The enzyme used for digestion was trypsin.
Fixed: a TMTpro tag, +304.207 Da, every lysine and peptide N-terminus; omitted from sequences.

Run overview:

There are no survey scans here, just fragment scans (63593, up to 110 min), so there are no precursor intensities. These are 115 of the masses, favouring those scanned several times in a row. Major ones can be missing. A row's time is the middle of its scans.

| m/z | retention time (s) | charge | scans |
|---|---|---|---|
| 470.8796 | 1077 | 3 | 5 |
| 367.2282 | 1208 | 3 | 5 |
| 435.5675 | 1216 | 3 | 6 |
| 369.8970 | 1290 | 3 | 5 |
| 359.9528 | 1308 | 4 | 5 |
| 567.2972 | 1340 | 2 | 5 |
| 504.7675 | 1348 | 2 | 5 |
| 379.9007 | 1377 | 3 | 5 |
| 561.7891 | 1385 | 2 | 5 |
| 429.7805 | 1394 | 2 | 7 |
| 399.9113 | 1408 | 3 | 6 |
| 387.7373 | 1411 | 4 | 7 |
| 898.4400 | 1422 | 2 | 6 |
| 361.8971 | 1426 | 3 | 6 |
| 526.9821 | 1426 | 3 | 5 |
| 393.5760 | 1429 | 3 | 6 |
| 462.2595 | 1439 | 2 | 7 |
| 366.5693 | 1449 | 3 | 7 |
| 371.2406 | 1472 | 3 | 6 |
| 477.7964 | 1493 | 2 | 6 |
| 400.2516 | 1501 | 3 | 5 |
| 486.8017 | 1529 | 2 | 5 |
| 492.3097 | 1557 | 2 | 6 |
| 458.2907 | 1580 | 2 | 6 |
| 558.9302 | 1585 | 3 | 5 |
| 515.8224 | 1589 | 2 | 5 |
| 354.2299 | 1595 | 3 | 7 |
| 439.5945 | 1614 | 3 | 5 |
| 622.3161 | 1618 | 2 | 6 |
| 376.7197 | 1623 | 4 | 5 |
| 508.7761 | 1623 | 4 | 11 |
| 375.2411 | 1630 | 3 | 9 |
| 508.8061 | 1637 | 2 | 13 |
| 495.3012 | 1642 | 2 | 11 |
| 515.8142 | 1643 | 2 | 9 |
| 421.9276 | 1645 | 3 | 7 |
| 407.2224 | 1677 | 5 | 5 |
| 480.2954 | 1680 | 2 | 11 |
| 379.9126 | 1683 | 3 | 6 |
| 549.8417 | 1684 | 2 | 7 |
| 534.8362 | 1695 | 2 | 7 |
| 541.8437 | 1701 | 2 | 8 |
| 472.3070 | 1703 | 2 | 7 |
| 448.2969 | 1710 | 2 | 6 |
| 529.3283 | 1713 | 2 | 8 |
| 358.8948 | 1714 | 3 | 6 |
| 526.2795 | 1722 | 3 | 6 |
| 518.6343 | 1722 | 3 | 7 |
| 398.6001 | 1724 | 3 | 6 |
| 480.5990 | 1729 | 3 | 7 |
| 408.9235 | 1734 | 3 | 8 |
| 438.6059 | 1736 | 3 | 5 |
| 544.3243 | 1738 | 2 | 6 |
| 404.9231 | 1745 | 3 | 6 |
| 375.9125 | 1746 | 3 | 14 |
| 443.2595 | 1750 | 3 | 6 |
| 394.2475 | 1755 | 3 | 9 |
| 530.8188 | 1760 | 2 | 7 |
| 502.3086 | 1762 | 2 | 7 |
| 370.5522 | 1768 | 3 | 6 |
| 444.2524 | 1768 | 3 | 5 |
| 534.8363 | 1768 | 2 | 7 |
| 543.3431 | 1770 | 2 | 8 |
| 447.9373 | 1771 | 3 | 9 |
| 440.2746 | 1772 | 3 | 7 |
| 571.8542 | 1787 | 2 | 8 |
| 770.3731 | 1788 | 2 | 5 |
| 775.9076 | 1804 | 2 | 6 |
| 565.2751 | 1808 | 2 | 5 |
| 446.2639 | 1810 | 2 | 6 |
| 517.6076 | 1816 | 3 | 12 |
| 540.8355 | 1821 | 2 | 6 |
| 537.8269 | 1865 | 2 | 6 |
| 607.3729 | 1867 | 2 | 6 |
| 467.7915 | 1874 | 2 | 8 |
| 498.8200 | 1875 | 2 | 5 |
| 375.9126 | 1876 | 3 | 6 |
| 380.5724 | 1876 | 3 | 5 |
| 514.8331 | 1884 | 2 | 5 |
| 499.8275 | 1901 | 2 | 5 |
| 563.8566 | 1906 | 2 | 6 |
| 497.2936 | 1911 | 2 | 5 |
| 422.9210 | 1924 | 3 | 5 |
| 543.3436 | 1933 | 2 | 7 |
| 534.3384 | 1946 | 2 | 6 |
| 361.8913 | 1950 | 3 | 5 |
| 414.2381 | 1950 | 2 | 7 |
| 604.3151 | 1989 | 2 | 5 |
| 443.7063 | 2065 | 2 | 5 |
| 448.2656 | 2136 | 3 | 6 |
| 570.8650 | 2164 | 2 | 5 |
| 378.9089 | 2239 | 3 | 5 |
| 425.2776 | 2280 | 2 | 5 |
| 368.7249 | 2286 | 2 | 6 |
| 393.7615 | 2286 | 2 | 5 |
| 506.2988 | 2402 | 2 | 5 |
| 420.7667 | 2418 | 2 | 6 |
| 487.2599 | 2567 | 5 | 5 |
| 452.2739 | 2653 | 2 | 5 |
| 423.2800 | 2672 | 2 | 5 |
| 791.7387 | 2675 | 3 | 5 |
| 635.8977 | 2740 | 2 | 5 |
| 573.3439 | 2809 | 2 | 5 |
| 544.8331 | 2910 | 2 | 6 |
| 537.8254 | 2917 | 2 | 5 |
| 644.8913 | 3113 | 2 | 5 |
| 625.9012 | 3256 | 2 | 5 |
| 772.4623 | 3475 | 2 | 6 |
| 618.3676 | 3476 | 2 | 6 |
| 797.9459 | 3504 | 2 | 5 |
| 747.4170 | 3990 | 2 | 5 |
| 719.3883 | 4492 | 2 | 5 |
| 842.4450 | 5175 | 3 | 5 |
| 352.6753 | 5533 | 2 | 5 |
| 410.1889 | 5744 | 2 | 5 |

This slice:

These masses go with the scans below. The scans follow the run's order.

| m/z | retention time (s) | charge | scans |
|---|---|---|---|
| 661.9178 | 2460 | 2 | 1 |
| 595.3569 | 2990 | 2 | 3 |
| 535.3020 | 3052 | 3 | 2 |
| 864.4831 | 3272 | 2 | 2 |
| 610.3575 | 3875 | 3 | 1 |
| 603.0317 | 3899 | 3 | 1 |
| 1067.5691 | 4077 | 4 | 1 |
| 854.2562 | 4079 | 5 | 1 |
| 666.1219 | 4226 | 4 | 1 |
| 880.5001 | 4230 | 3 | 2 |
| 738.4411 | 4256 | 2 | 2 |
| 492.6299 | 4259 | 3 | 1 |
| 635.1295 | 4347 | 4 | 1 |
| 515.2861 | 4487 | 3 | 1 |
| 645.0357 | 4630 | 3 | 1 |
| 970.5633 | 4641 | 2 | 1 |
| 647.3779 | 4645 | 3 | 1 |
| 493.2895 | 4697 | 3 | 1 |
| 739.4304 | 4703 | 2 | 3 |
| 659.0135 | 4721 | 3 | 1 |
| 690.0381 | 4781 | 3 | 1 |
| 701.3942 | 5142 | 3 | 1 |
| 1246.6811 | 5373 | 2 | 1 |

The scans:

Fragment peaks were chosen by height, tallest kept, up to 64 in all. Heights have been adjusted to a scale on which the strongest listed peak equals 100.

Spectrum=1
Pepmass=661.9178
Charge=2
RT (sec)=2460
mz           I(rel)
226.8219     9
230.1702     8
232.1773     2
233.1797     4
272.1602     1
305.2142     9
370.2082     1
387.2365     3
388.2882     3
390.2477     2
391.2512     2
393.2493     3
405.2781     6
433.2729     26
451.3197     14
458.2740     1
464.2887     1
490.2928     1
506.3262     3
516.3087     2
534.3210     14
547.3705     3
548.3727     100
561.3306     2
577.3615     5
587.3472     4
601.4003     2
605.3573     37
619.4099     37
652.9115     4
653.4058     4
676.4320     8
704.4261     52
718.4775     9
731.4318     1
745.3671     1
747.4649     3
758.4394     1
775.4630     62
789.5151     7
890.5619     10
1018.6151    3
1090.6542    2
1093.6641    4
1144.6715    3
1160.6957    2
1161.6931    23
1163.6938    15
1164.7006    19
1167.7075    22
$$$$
Best match: QTAVAPK 0.99
Fragment ions: int(TAV) at 272.1602; tag ion at 305.2142; a1 at 405.2781; b1 at 433.2729; y1 at 451.3197; a2 at 506.3262; b2-H2O at 516.3087; b2 at 534.3210; y2 at 548.3727; a3 at 577.3615; b3-H2O at 587.3472; y3-H2O at 601.4003; b3 at 605.3573; y3 at 619.4099; precursor-H2O++ at 652.9115; precursor-NH3++ at 653.4058; a4 at 676.4320; b4 at 704.4261; y4 at 718.4775; a5 at 747.4649; b5-NH3 at 758.4394; b5 at 775.4630; y5 at 789.5151; y6 at 890.5619

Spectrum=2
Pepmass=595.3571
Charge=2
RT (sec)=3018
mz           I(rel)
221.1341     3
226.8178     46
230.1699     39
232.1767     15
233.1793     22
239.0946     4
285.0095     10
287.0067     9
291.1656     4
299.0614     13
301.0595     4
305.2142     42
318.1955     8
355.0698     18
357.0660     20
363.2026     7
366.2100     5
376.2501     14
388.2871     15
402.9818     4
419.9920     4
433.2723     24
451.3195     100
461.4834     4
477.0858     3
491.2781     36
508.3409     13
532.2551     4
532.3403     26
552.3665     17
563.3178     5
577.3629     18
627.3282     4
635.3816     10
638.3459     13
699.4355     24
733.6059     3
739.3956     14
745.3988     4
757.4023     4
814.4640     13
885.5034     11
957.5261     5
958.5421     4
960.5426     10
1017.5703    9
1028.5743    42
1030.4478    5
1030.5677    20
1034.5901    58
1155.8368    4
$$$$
Best match: no confident match

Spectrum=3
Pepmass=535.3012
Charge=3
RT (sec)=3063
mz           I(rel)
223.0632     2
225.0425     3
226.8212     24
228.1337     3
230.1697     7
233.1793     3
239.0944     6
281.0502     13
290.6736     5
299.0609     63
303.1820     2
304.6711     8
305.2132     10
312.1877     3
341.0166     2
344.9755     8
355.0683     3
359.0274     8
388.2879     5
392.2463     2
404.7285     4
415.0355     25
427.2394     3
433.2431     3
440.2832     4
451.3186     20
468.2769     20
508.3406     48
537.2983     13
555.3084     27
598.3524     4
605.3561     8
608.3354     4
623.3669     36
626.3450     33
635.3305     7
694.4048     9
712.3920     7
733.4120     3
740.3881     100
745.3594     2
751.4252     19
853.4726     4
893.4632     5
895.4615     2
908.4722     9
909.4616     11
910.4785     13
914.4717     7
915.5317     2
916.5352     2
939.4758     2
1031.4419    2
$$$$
Best match: YSANLGAN(+0.98)GK 0.99
Fragment ions: int(NL) at 228.1337; tag ion at 305.2132; y3++ at 312.1877; a1 at 440.2832; y1 at 451.3186; b1 at 468.2769; y2 at 508.3406; b2-H2O at 537.2983; b2 at 555.3084; a3 at 598.3524; y3-H2O at 605.3561; b3-H2O at 608.3354; y3 at 623.3669; b3 at 626.3450; y4 at 694.4048; a4 at 712.3920; b4 at 740.3881; y5 at 751.4252; b5 at 853.4726; b6-NH3 at 893.4632

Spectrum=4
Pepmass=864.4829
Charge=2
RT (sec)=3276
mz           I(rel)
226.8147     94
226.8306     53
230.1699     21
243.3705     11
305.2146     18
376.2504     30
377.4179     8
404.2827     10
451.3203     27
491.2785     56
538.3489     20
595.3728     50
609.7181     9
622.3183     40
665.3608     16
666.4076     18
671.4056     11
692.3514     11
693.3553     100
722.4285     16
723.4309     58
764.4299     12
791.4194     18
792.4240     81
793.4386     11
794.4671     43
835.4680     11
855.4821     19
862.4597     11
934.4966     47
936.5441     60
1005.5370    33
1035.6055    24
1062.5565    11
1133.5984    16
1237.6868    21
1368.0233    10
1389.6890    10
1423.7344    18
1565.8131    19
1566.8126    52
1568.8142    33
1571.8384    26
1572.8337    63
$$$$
Best match: ADMAVAAAGAGSK 0.99
Fragment ions: tag ion at 305.2146; b1 at 376.2504; y1 at 451.3203; b2 at 491.2785; y2 at 538.3489; y3 at 595.3728; b3 at 622.3183; a4 at 665.3608; y4 at 666.4076; b4 at 693.3553; y5 at 723.4309; a5 at 764.4299; b5 at 792.4240; y6 at 794.4671; precursor-H2O++ at 855.4821; b7 at 934.4966; y8 at 936.5441; b8 at 1005.5370; y9 at 1035.6055; b9 at 1062.5565; b10 at 1133.5984; y11 at 1237.6868

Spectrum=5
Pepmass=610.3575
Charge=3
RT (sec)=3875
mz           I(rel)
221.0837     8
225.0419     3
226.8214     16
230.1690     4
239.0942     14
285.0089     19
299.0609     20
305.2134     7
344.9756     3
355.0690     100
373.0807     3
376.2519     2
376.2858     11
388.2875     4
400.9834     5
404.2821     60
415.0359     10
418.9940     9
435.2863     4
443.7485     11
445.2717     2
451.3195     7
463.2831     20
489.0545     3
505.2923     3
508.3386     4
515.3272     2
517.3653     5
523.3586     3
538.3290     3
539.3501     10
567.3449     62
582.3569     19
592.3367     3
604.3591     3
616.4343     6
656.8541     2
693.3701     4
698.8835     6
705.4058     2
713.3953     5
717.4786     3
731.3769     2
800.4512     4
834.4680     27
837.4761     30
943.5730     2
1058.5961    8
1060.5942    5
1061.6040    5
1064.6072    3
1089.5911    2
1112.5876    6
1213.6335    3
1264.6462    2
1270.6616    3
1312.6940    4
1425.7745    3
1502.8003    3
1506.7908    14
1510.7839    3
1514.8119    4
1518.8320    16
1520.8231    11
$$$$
Best match: VIVTPEVGEQK plus a sodium ion in place of a proton (+21.982 Da), site not determined 0.90
Fragment ions: tag ion at 305.2134; a1 at 376.2858; b1 at 404.2821; y5++ at 443.7485; y1 at 451.3195; b2 at 517.3653; precursor-H2O+++ at 604.3591; b3 at 616.4343; y9++ at 656.8541; y10++ at 713.3953; b4 at 717.4786; b6 at 943.5730; y7 at 1112.5876; y8 at 1213.6335; y9 at 1312.6940; y10 at 1425.7745

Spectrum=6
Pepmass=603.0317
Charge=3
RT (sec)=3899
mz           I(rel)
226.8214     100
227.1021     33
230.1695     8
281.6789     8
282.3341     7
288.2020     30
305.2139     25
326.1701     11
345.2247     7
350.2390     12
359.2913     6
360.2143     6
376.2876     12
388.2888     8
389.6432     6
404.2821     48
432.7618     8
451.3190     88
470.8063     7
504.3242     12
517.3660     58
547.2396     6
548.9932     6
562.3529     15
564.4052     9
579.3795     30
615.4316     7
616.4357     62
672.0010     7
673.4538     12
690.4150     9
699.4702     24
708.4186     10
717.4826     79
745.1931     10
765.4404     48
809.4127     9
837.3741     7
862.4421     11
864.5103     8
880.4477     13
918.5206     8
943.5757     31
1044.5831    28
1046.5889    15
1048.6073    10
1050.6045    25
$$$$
Compared with scan 5, this peptide measures about 21.98 Da lighter. Shared peaks include scan 5's b1, b2, b3, b4, b6 and y1. Shifted by that mass, divided by the ion's charge: that scan's y5++ to 432.7618.
Best match: VIVTPEVGEQK 0.99
Fragment ions: int(PE) at 227.1021; y2-NH3++ at 281.6789; tag ion at 305.2139; int(PEV) at 326.1701; a1 at 376.2876; b1 at 404.2821; y5++ at 432.7618; y1 at 451.3190; b2 at 517.3660; y2-NH3 at 562.3529; y2 at 579.3795; b3 at 616.4357; y3-H2O at 690.4150; b4-H2O at 699.4702; y3 at 708.4186; b4 at 717.4826; y4 at 765.4404; y5 at 864.5103; b6 at 943.5757

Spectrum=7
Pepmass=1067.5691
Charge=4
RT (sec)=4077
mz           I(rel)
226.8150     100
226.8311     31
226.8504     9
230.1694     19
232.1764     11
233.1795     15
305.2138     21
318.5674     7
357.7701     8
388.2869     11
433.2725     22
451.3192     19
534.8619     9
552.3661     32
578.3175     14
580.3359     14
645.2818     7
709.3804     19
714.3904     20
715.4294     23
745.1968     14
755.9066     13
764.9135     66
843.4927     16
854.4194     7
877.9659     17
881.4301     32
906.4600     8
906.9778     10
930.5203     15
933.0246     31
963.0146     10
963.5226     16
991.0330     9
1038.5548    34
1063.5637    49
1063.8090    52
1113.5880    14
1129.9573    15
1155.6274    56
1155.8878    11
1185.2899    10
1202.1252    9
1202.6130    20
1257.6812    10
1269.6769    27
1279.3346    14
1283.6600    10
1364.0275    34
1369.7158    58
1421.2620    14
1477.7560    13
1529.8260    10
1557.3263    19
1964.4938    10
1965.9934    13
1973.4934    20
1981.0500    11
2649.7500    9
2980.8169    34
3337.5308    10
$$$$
Best match: QFEGDNKTPEGLYSIDYKNPQSQYTK 0.99
Fragment ions: tag ion at 305.2138; b1 at 433.2725; y1 at 451.3192; y2 at 552.3661; y7++ at 578.3175; b2 at 580.3359; b3 at 709.3804; b7++ at 714.3904; y3 at 715.4294; b8-H2O++ at 755.9066; b8++ at 764.9135; y4 at 843.4927; b10++ at 877.9659; b5 at 881.4301; b11++ at 906.4600; y5 at 930.5203; y10++ at 933.0246; b12++ at 963.0146; b12++ M+1 at 963.5226; y12-NH3++ at 1038.5548; y7 at 1155.6274; b16++ at 1202.1252; y8 at 1269.6769; b17++ at 1283.6600

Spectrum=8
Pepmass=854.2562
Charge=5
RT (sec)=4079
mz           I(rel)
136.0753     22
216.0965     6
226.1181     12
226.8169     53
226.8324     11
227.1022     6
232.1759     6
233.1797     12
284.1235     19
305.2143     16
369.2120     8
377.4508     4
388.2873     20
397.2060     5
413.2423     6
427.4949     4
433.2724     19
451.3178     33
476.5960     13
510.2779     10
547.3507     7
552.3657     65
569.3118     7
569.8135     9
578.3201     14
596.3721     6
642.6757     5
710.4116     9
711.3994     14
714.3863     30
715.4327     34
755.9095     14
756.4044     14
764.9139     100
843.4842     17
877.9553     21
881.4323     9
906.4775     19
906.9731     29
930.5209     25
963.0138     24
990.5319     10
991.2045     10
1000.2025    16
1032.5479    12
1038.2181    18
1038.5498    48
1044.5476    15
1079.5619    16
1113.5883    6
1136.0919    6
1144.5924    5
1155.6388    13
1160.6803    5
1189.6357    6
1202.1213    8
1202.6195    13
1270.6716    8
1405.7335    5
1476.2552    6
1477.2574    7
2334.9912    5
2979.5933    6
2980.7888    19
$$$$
Same neutral mass as scan 7, in a different charge state and at about the same time. The peaks in common include scan 7's b16++, y1, y2, y3, y4, y5, y7 and y7++.
Best match: QFEGDNKTPEGLYSIDYKNPQSQYTK 0.99
Fragment ions: immonium Y at 136.0753; int(QS) at 216.0965; int(PQ) at 226.1181; int(PE) at 227.1022; int(PEG) at 284.1235; tag ion at 305.2143; int(PEGL) at 397.2060; y4-H2O++ at 413.2423; b1 at 433.2724; y1 at 451.3178; int(NK) at 547.3507; y2 at 552.3657; y7-H2O++ at 569.3118; y7-NH3++ at 569.8135; y7++ at 578.3201; int(YK) at 596.3721; int(YKN) at 710.4116; int(DYK) at 711.3994; b7++ at 714.3863; y3 at 715.4327; b8-H2O++ at 755.9095; b8-NH3++ at 756.4044; b8++ at 764.9139; y4 at 843.4842; b10++ at 877.9553; b5 at 881.4323; b11++ at 906.4775; b11++ M+1 at 906.9731; y5 at 930.5209; b12++ at 963.0138; y11++ at 990.5319; b18+++ at 1000.2025; b19+++ at 1038.2181; y12-NH3++ at 1038.5498; b13++ at 1044.5476; b14-NH3++ at 1079.5619; b15-NH3++ at 1136.0919; b15++ at 1144.5924; y7 at 1155.6388; b16++ at 1202.1213; b16++ M+1 at 1202.6195

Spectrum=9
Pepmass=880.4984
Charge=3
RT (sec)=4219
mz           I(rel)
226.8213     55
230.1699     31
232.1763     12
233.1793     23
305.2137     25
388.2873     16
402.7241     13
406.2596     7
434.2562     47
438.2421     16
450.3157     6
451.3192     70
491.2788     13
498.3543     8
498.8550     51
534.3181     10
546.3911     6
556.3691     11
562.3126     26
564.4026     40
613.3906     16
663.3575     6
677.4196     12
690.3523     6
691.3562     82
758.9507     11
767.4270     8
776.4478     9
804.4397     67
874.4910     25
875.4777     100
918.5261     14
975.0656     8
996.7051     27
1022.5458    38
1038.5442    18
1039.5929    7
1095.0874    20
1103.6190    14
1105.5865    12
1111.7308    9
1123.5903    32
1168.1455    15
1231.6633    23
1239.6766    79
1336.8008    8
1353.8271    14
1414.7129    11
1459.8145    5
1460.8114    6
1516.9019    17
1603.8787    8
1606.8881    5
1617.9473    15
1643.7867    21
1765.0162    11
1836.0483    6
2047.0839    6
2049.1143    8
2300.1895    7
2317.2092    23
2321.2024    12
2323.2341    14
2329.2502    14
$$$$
Best match: EGAELAFTYQNDKLK 0.99
Fragment ions: tag ion at 305.2137; a1 at 406.2596; b1 at 434.2562; y1 at 451.3192; b2 at 491.2788; y3++ at 498.8550; a3 at 534.3181; y2-H2O at 546.3911; y4++ at 556.3691; b3 at 562.3126; y2 at 564.4026; y5++ at 613.3906; a4 at 663.3575; y6++ at 677.4196; b4 at 691.3562; y7++ at 758.9507; a5 at 776.4478; b5 at 804.4397; precursor-H2O+++ at 874.4910; b6 at 875.4777; y10++ at 918.5261; y11++ at 975.0656; y3 at 996.7051; b7 at 1022.5458; b13++ at 1038.5442; y12++ at 1039.5929; b14++ at 1095.0874; y14++ at 1103.6190; b8-H2O at 1105.5865; y4 at 1111.7308; b8 at 1123.5903; y6-NH3 at 1336.8008; y6 at 1353.8271; b10 at 1414.7129; y7 at 1516.9019; y8 at 1617.9473; b12 at 1643.7867; y9 at 1765.0162; y10 at 1836.0483

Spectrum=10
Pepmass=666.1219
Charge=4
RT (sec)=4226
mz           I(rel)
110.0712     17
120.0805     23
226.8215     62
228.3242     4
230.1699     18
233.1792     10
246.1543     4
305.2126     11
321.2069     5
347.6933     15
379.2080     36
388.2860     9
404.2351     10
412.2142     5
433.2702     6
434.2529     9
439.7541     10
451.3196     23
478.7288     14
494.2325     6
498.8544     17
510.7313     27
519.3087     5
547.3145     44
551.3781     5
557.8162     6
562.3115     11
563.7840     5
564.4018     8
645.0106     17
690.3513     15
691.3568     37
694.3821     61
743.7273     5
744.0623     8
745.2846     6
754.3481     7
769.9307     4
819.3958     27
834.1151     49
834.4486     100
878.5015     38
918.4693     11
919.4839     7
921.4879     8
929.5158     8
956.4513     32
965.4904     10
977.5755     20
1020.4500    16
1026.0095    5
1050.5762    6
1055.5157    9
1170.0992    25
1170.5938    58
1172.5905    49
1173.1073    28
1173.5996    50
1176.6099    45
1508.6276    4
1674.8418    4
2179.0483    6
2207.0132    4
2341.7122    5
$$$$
Against scan 9, the neutral mass is about 21.99 Da heavier. The peaks in common include that scan's b1, b3, b4, y1, y2 and y3++. Shifted by that mass, divided by the ion's charge: scan 9's y7++ to 769.9307, y10++ to 929.5158, y12++ to 1050.5762.
Best match: EGAELAFTYQNDKLK, carrying a sodium ion in place of a proton (+21.982 Da) at an undetermined site 0.90
Fragment ions: immonium F at 120.0805; tag ion at 305.2126; b1 at 434.2529; y1 at 451.3196; y3++ at 498.8544; y8+++ at 547.3145; b3 at 562.3115; y2 at 564.4018; b4 at 691.3568; y7++ at 769.9307; y10++ at 929.5158; y12++ at 1050.5762

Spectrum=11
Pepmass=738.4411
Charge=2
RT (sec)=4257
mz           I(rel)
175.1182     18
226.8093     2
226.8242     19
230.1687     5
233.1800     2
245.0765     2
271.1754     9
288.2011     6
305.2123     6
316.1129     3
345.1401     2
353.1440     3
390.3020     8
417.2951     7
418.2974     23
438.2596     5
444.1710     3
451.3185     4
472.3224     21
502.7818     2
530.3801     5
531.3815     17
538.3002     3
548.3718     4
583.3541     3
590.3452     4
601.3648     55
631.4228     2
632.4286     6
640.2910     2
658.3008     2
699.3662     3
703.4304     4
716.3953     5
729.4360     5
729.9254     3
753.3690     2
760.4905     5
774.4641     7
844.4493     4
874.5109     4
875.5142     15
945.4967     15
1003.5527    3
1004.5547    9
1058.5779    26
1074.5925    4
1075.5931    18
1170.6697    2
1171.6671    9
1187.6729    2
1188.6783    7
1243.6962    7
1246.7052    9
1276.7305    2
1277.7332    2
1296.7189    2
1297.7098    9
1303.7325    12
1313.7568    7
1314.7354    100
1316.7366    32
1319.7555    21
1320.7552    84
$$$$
Best match: LITQDEAILR 0.99
Fragment ions: y1 at 175.1182; int(DE) at 245.0765; y2-NH3 at 271.1754; y2 at 288.2011; tag ion at 305.2123; int(DEA) at 316.1129; int(TQD) at 345.1401; a1 at 390.3020; b1 at 418.2974; int(QDEA) at 444.1710; y4 at 472.3224; b2 at 531.3815; y5-H2O at 583.3541; y5 at 601.3648; b3 at 632.4286; y6-NH3 at 699.3662; y6 at 716.3953; precursor-H2O++ at 729.4360; precursor-NH3++ at 729.9254; b4 at 760.4905; y7 at 844.4493; b5 at 875.5142; y8 at 945.4967; b6 at 1004.5547; y9 at 1058.5779; b7 at 1075.5931; b8-H2O at 1170.6697; b8 at 1188.6783

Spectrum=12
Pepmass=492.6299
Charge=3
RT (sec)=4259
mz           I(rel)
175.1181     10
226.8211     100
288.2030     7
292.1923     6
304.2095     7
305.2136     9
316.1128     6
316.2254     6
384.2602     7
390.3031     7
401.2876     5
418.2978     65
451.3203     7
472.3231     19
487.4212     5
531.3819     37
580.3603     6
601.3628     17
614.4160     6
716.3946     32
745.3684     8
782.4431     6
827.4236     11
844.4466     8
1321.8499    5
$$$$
The same neutral mass as scan 11, in a different charge state and at about the same time. Recurring here: that scan's b1, b2, y1, y2, y4, y5, y6 and y7.
Best match: LITQDEAILR 0.99
Fragment ions: y1 at 175.1181; y2 at 288.2030; tag ion at 305.2136; int(DEA) at 316.1128; y3-NH3 at 384.2602; a1 at 390.3031; y3 at 401.2876; b1 at 418.2978; y4 at 472.3231; b2 at 531.3819; y5 at 601.3628; b3-H2O at 614.4160; y6 at 716.3946; y7-NH3 at 827.4236; y7 at 844.4466

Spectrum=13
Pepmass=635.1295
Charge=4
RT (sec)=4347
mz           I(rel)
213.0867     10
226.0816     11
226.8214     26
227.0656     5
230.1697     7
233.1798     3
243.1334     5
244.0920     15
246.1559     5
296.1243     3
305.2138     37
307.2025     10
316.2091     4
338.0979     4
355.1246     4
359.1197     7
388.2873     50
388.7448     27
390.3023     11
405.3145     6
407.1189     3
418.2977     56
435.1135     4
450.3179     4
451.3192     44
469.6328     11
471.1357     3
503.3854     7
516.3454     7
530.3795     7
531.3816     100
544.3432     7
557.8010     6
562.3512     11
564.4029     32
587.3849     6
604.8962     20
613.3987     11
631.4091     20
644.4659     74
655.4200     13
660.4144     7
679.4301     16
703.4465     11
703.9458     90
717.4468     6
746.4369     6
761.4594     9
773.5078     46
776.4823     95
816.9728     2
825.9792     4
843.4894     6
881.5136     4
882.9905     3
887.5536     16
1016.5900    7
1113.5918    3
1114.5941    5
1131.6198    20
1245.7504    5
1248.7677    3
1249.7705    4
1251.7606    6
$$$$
Best match: LILENEDPTKPDLK 0.99
Fragment ions: int(DP) at 213.0867; int(EN-H2O) at 226.0816; int(LE) at 243.1334; int(EN) at 244.0920; tag ion at 305.2138; int(NED) at 359.1197; y4++ at 388.7448; a1 at 390.3023; b1 at 418.2977; y1 at 451.3192; y7+++ at 469.6328; a2 at 503.3854; b2 at 531.3816; y2 at 564.4029; y5++ at 604.8962; int(PTK-H2O) at 613.3987; int(PTK) at 631.4091; b3 at 644.4659; y6++ at 655.4200; y3 at 679.4301; y7++ at 703.9458; int(DPTK) at 746.4369; y8++ at 761.4594; b4 at 773.5078; y4 at 776.4823; y9-H2O++ at 816.9728; y9++ at 825.9792; int(PTKPD) at 843.4894; b10++ at 881.5136; b5 at 887.5536; b6 at 1016.5900; b7-NH3 at 1114.5941; b7 at 1131.6198

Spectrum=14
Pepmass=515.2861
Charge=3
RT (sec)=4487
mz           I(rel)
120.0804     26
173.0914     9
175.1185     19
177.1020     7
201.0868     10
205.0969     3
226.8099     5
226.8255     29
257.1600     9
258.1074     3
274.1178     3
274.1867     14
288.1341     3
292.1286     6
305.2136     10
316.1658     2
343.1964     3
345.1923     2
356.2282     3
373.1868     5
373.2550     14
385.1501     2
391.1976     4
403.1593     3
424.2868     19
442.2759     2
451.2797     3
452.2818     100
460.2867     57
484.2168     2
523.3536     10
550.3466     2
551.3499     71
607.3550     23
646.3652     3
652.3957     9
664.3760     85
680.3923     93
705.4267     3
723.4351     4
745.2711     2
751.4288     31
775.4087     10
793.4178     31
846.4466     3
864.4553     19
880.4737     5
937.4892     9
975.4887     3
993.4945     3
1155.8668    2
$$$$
Best match: FVEAEGFSVVR 0.99
Fragment ions: immonium F at 120.0804; int(EA-CO) at 173.0914; y1 at 175.1185; int(GF-CO) at 177.1020; int(EA) at 201.0868; int(GF) at 205.0969; y2-NH3 at 257.1600; int(AEG) at 258.1074; int(GFS-H2O) at 274.1178; y2 at 274.1867; int(GFS) at 292.1286; tag ion at 305.2136; y3-NH3 at 356.2282; y3 at 373.2550; int(GFSV) at 391.1976; a1 at 424.2868; y4-H2O at 442.2759; b1 at 452.2818; y4 at 460.2867; a2 at 523.3536; b2 at 551.3499; y5 at 607.3550; y6-H2O at 646.3652; a3 at 652.3957; y6 at 664.3760; b3 at 680.3923; a4 at 723.4351; b4 at 751.4288; y7-H2O at 775.4087; y7 at 793.4178; y8-H2O at 846.4466; y8 at 864.4553; b5 at 880.4737; b6 at 937.4892; y9-H2O at 975.4887; y9 at 993.4945

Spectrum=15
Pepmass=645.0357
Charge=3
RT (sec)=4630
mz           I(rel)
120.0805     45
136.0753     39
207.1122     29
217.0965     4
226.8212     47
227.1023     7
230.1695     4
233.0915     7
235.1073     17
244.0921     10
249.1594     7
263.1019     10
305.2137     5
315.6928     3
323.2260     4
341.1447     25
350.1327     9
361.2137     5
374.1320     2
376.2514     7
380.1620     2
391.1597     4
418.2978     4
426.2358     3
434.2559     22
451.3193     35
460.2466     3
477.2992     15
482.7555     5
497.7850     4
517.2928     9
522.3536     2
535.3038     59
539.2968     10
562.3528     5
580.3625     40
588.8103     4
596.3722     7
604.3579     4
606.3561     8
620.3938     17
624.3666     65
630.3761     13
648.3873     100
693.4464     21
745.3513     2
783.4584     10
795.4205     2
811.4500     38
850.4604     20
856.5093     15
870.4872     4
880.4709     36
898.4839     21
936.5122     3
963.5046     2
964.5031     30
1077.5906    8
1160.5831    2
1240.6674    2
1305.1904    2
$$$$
Best match: ATFPENIYIEK 0.99
Fragment ions: immonium F at 120.0805; immonium Y at 136.0753; tag ion at 305.2137; int(PEN) at 341.1447; b1 at 376.2514; y1 at 451.3193; b2 at 477.2992; y2-H2O at 562.3528; y2 at 580.3625; a3 at 596.3722; b3-H2O at 606.3561; b3 at 624.3666; y3 at 693.4464; b5 at 850.4604; y4 at 856.5093; a6 at 936.5122; b6 at 964.5031; b7 at 1077.5906

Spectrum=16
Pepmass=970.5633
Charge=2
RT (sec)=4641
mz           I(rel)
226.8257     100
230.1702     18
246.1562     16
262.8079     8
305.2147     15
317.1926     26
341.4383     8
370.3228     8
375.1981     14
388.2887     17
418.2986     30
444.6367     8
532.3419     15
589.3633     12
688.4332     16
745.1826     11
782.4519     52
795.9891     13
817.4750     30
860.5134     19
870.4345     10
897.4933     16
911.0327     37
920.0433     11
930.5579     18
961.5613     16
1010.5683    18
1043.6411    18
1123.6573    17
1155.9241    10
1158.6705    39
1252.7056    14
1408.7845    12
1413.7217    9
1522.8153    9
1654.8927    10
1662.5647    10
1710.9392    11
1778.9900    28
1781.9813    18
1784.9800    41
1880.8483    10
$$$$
Best match: LNGVELLDKETT 0.99
Fragment ions: tag ion at 305.2147; b1 at 418.2986; b2 at 532.3419; b3 at 589.3633; b4 at 688.4332; y4 at 782.4519; b9++ at 795.9891; b5 at 817.4750; b10++ at 860.5134; y5 at 897.4933; b11++ at 911.0327; b6 at 930.5579; precursor-H2O++ at 961.5613; y6 at 1010.5683; b7 at 1043.6411; y7 at 1123.6573; b8 at 1158.6705; y8 at 1252.7056; y10 at 1408.7845

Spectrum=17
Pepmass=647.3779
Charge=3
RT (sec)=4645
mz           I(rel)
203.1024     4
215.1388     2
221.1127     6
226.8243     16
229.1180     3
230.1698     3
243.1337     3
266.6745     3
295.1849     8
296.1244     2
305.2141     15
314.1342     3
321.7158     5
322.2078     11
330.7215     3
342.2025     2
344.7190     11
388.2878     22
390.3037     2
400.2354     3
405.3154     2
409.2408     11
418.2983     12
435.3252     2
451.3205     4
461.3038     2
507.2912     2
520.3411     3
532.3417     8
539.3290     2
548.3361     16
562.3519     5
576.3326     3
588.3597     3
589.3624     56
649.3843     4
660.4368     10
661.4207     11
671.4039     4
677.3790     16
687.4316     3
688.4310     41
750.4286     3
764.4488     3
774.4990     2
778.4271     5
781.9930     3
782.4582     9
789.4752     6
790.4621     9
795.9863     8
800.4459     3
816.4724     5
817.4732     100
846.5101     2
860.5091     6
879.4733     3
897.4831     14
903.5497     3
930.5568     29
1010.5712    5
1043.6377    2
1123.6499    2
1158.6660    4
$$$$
Same neutral mass as scan 16, in a different charge state and at about the same time. Shared peaks include scan 16's b7, b8, b9++, b10++, y4, y5, y6 and y7.
Best match: LNGVELLDKETT 0.99
Fragment ions: y2-H2O at 203.1024; int(EL-CO) at 215.1388; y2 at 221.1127; int(VE) at 229.1180; int(EL) at 243.1337; tag ion at 305.2141; int(VEL) at 342.2025; a1 at 390.3037; b1 at 418.2983; int(DK-CO) at 520.3411; b2 at 532.3417; int(DK) at 548.3361; int(KE) at 562.3519; b3 at 589.3624; a4 at 660.4368; int(LDK) at 661.4207; b4-NH3 at 671.4039; int(DKE) at 677.3790; b4 at 688.4310; y4-H2O at 764.4488; int(LLDK) at 774.4990; int(DKET) at 778.4271; y4 at 782.4582; a5 at 789.4752; int(LDKE) at 790.4621; b9++ at 795.9863; b5-NH3 at 800.4459; b5 at 817.4732; b10++ at 860.5091; y5-H2O at 879.4733; y5 at 897.4831; b6 at 930.5568; y6 at 1010.5712; b7 at 1043.6377; y7 at 1123.6499; b8 at 1158.6660

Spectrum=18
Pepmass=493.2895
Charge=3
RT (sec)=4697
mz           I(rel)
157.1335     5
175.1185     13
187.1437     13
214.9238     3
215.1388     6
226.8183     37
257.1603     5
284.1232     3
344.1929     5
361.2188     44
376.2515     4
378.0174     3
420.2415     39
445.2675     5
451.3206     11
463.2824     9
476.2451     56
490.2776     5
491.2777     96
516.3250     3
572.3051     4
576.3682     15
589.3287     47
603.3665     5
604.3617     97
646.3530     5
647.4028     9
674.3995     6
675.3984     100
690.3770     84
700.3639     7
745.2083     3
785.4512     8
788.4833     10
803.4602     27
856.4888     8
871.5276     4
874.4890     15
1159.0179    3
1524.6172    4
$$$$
Best match: DALALTLDSVR 0.99
Fragment ions: y1 at 175.1185; int(LT-CO) at 187.1437; int(LT) at 215.1388; y2-NH3 at 257.1603; y3-NH3 at 344.1929; y3 at 361.2188; b1 at 420.2415; a2 at 463.2824; y4 at 476.2451; b2 at 491.2777; y5-NH3 at 572.3051; a3 at 576.3682; y5 at 589.3287; b3 at 604.3617; a4 at 647.4028; b4 at 675.3984; y6 at 690.3770; y7-H2O at 785.4512; b5 at 788.4833; y7 at 803.4602; y8-H2O at 856.4888; b6-H2O at 871.5276

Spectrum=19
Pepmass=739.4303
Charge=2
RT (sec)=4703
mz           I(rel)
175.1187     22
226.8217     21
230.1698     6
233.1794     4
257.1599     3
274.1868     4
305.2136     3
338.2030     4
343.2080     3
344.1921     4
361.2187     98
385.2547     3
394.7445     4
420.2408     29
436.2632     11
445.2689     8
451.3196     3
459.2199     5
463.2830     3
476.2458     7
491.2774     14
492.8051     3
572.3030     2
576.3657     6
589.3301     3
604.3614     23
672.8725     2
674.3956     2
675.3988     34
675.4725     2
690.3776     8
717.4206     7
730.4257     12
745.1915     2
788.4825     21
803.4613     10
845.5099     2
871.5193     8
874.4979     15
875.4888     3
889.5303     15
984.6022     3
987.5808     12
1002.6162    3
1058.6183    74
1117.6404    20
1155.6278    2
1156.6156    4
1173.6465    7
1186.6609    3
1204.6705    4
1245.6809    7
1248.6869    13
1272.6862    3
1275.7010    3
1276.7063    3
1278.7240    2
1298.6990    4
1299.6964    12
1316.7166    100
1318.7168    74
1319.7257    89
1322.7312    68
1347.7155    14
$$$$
The same neutral mass as scan 18, at another charge and at about the same time. The peaks in common include scan 18's b4, b5, y1, y3, y4, y5, y6 and y7.
Best match: DALALTLDSVR 0.99
Fragment ions: y1 at 175.1187; y2-NH3 at 257.1599; y2 at 274.1868; tag ion at 305.2136; y3-H2O at 343.2080; y3-NH3 at 344.1921; y3 at 361.2187; b1 at 420.2408; y4-NH3 at 459.2199; a2 at 463.2830; y4 at 476.2458; b2 at 491.2774; y5-NH3 at 572.3030; a3 at 576.3657; y5 at 589.3301; b3 at 604.3614; b4 at 675.3988; y6 at 690.3776; precursor-H2O++ at 730.4257; b5 at 788.4825; y7 at 803.4613; b6-H2O at 871.5193; y8 at 874.4979; b6 at 889.5303; b7-H2O at 984.6022; y9 at 987.5808; b7 at 1002.6162; y10 at 1058.6183; b8 at 1117.6404; b9-H2O at 1186.6609; b9 at 1204.6705

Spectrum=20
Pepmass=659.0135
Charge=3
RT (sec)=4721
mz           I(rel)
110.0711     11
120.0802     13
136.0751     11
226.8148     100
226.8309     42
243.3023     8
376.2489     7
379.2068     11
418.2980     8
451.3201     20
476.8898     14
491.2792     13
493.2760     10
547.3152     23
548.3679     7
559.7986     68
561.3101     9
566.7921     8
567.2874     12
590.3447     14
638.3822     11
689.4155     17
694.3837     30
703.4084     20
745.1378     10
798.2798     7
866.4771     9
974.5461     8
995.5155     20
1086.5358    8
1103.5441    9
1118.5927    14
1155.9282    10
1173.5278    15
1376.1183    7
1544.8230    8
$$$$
Best match: ADVVIGDYNYAFAPR 0.90
Fragment ions: immonium F at 120.0802; immonium Y at 136.0751; b1 at 376.2489; b2 at 491.2792; y5 at 561.3101; b3 at 590.3447; b4 at 689.4155; b7 at 974.5461; y10 at 1173.5278

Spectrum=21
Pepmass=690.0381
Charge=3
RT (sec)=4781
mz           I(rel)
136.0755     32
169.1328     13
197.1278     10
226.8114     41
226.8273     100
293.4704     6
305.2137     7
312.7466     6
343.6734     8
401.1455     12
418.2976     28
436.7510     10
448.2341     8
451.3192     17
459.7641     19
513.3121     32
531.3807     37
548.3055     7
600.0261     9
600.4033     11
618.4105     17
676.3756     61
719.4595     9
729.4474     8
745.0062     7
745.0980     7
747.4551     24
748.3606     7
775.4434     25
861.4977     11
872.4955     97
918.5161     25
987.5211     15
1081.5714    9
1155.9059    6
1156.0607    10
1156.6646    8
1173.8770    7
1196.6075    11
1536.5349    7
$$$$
Best match: LLSENGYDPVYGARPL 0.99
Fragment ions: immonium Y at 136.0755; int(PV-CO) at 169.1328; int(PV) at 197.1278; tag ion at 305.2137; b1 at 418.2976; y8++ at 436.7510; y5 at 513.3121; b2 at 531.3807; b3-H2O at 600.4033; b3 at 618.4105; y6 at 676.3756; a4 at 719.4595; b4-H2O at 729.4474; b4 at 747.4551; y7 at 775.4434; b5 at 861.4977; y8 at 872.4955; b6 at 918.5161; y9 at 987.5211; b7 at 1081.5714; b8 at 1196.6075

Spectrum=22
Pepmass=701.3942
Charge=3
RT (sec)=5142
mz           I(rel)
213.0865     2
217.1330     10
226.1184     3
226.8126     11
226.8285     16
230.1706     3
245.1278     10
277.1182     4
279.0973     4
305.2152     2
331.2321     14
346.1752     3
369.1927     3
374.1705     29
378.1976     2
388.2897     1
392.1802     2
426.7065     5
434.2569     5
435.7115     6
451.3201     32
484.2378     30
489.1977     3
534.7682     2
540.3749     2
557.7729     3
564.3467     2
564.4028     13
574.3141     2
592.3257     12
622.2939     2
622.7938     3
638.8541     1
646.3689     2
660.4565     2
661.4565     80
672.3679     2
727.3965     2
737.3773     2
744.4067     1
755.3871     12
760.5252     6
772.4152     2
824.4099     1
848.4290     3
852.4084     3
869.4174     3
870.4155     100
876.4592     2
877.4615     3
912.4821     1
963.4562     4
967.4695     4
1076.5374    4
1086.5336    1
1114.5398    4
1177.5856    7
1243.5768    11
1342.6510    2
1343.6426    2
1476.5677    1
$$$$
Best match: EGTYDPFEVVPLK 0.99
Fragment ions: int(DP) at 213.0865; int(PF-CO) at 217.1330; int(PF) at 245.1278; int(FE) at 277.1182; int(YD) at 279.0973; tag ion at 305.2152; y3++ at 331.2321; int(PFE) at 374.1705; b1 at 434.2569; y1 at 451.3201; int(DPFE) at 489.1977; y2 at 564.4028; b3-H2O at 574.3141; b3 at 592.3257; y3 at 661.4565; a4 at 727.3965; b4-H2O at 737.3773; b4 at 755.3871; y4 at 760.5252; b5-H2O at 852.4084; b5 at 870.4155; b6 at 967.4695; b7 at 1114.5398; b8 at 1243.5768; b9 at 1342.6510

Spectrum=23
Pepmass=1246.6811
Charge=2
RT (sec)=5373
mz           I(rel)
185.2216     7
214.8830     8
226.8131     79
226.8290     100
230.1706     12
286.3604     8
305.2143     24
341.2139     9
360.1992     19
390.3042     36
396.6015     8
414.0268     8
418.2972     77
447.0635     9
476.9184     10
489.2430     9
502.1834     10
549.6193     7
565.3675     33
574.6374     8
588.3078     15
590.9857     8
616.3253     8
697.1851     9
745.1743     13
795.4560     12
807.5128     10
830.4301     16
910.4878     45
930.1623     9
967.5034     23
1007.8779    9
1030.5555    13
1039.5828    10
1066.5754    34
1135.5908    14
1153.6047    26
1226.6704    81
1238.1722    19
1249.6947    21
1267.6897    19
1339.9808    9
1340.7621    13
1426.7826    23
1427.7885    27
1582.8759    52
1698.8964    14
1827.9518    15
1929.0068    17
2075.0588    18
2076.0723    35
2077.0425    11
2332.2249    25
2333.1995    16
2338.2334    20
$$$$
Best match: IFTEDGVSIPVTVIEVEANR 0.99
Fragment ions: tag ion at 305.2143; y3 at 360.1992; a1 at 390.3042; b1 at 418.2972; y4 at 489.2430; b2 at 565.3675; y5 at 588.3078; b4 at 795.4560; y7 at 830.4301; b5 at 910.4878; b6 at 967.5034; y9 at 1030.5555; b7 at 1066.5754; b8-H2O at 1135.5908; b8 at 1153.6047; y11 at 1226.6704; precursor-NH3++ at 1238.1722; y13 at 1426.7826; y13 M+1 at 1427.7885; y15 at 1582.8759; y19 at 2075.0588; y19 M+1 at 2076.0723

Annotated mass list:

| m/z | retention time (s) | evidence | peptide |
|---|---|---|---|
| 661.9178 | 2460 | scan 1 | QTAVAPK |
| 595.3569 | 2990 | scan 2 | unassigned |
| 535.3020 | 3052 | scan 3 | YSANLGAN(+0.98)GK |
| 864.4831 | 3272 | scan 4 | ADMAVAAAGAGSK |
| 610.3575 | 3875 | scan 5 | VIVTPEVGEQK, carrying a sodium ion in place of a proton (+21.982 Da) at an undetermined site |
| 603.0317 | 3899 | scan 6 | VIVTPEVGEQK |
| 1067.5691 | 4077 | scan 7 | QFEGDNKTPEGLYSIDYKNPQSQYTK |
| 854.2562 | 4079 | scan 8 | QFEGDNKTPEGLYSIDYKNPQSQYTK |
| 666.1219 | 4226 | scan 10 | EGAELAFTYQNDKLK and a sodium ion in place of a proton (+21.982 Da), position not fixed by the fragments |
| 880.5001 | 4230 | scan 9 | EGAELAFTYQNDKLK |
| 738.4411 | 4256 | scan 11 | LITQDEAILR |
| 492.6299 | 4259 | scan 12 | LITQDEAILR |
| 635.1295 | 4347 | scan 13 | LILENEDPTKPDLK |
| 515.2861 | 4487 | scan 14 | FVEAEGFSVVR |
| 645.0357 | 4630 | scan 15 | ATFPENIYIEK |
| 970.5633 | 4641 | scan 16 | LNGVELLDKETT |
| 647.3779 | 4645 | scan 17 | LNGVELLDKETT |
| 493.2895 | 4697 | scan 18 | DALALTLDSVR |
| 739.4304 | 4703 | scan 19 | DALALTLDSVR |
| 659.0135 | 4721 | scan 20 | ADVVIGDYNYAFAPR |
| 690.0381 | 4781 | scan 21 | LLSENGYDPVYGARPL |
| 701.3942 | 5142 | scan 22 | EGTYDPFEVVPLK |
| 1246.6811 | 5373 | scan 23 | IFTEDGVSIPVTVIEVEANR |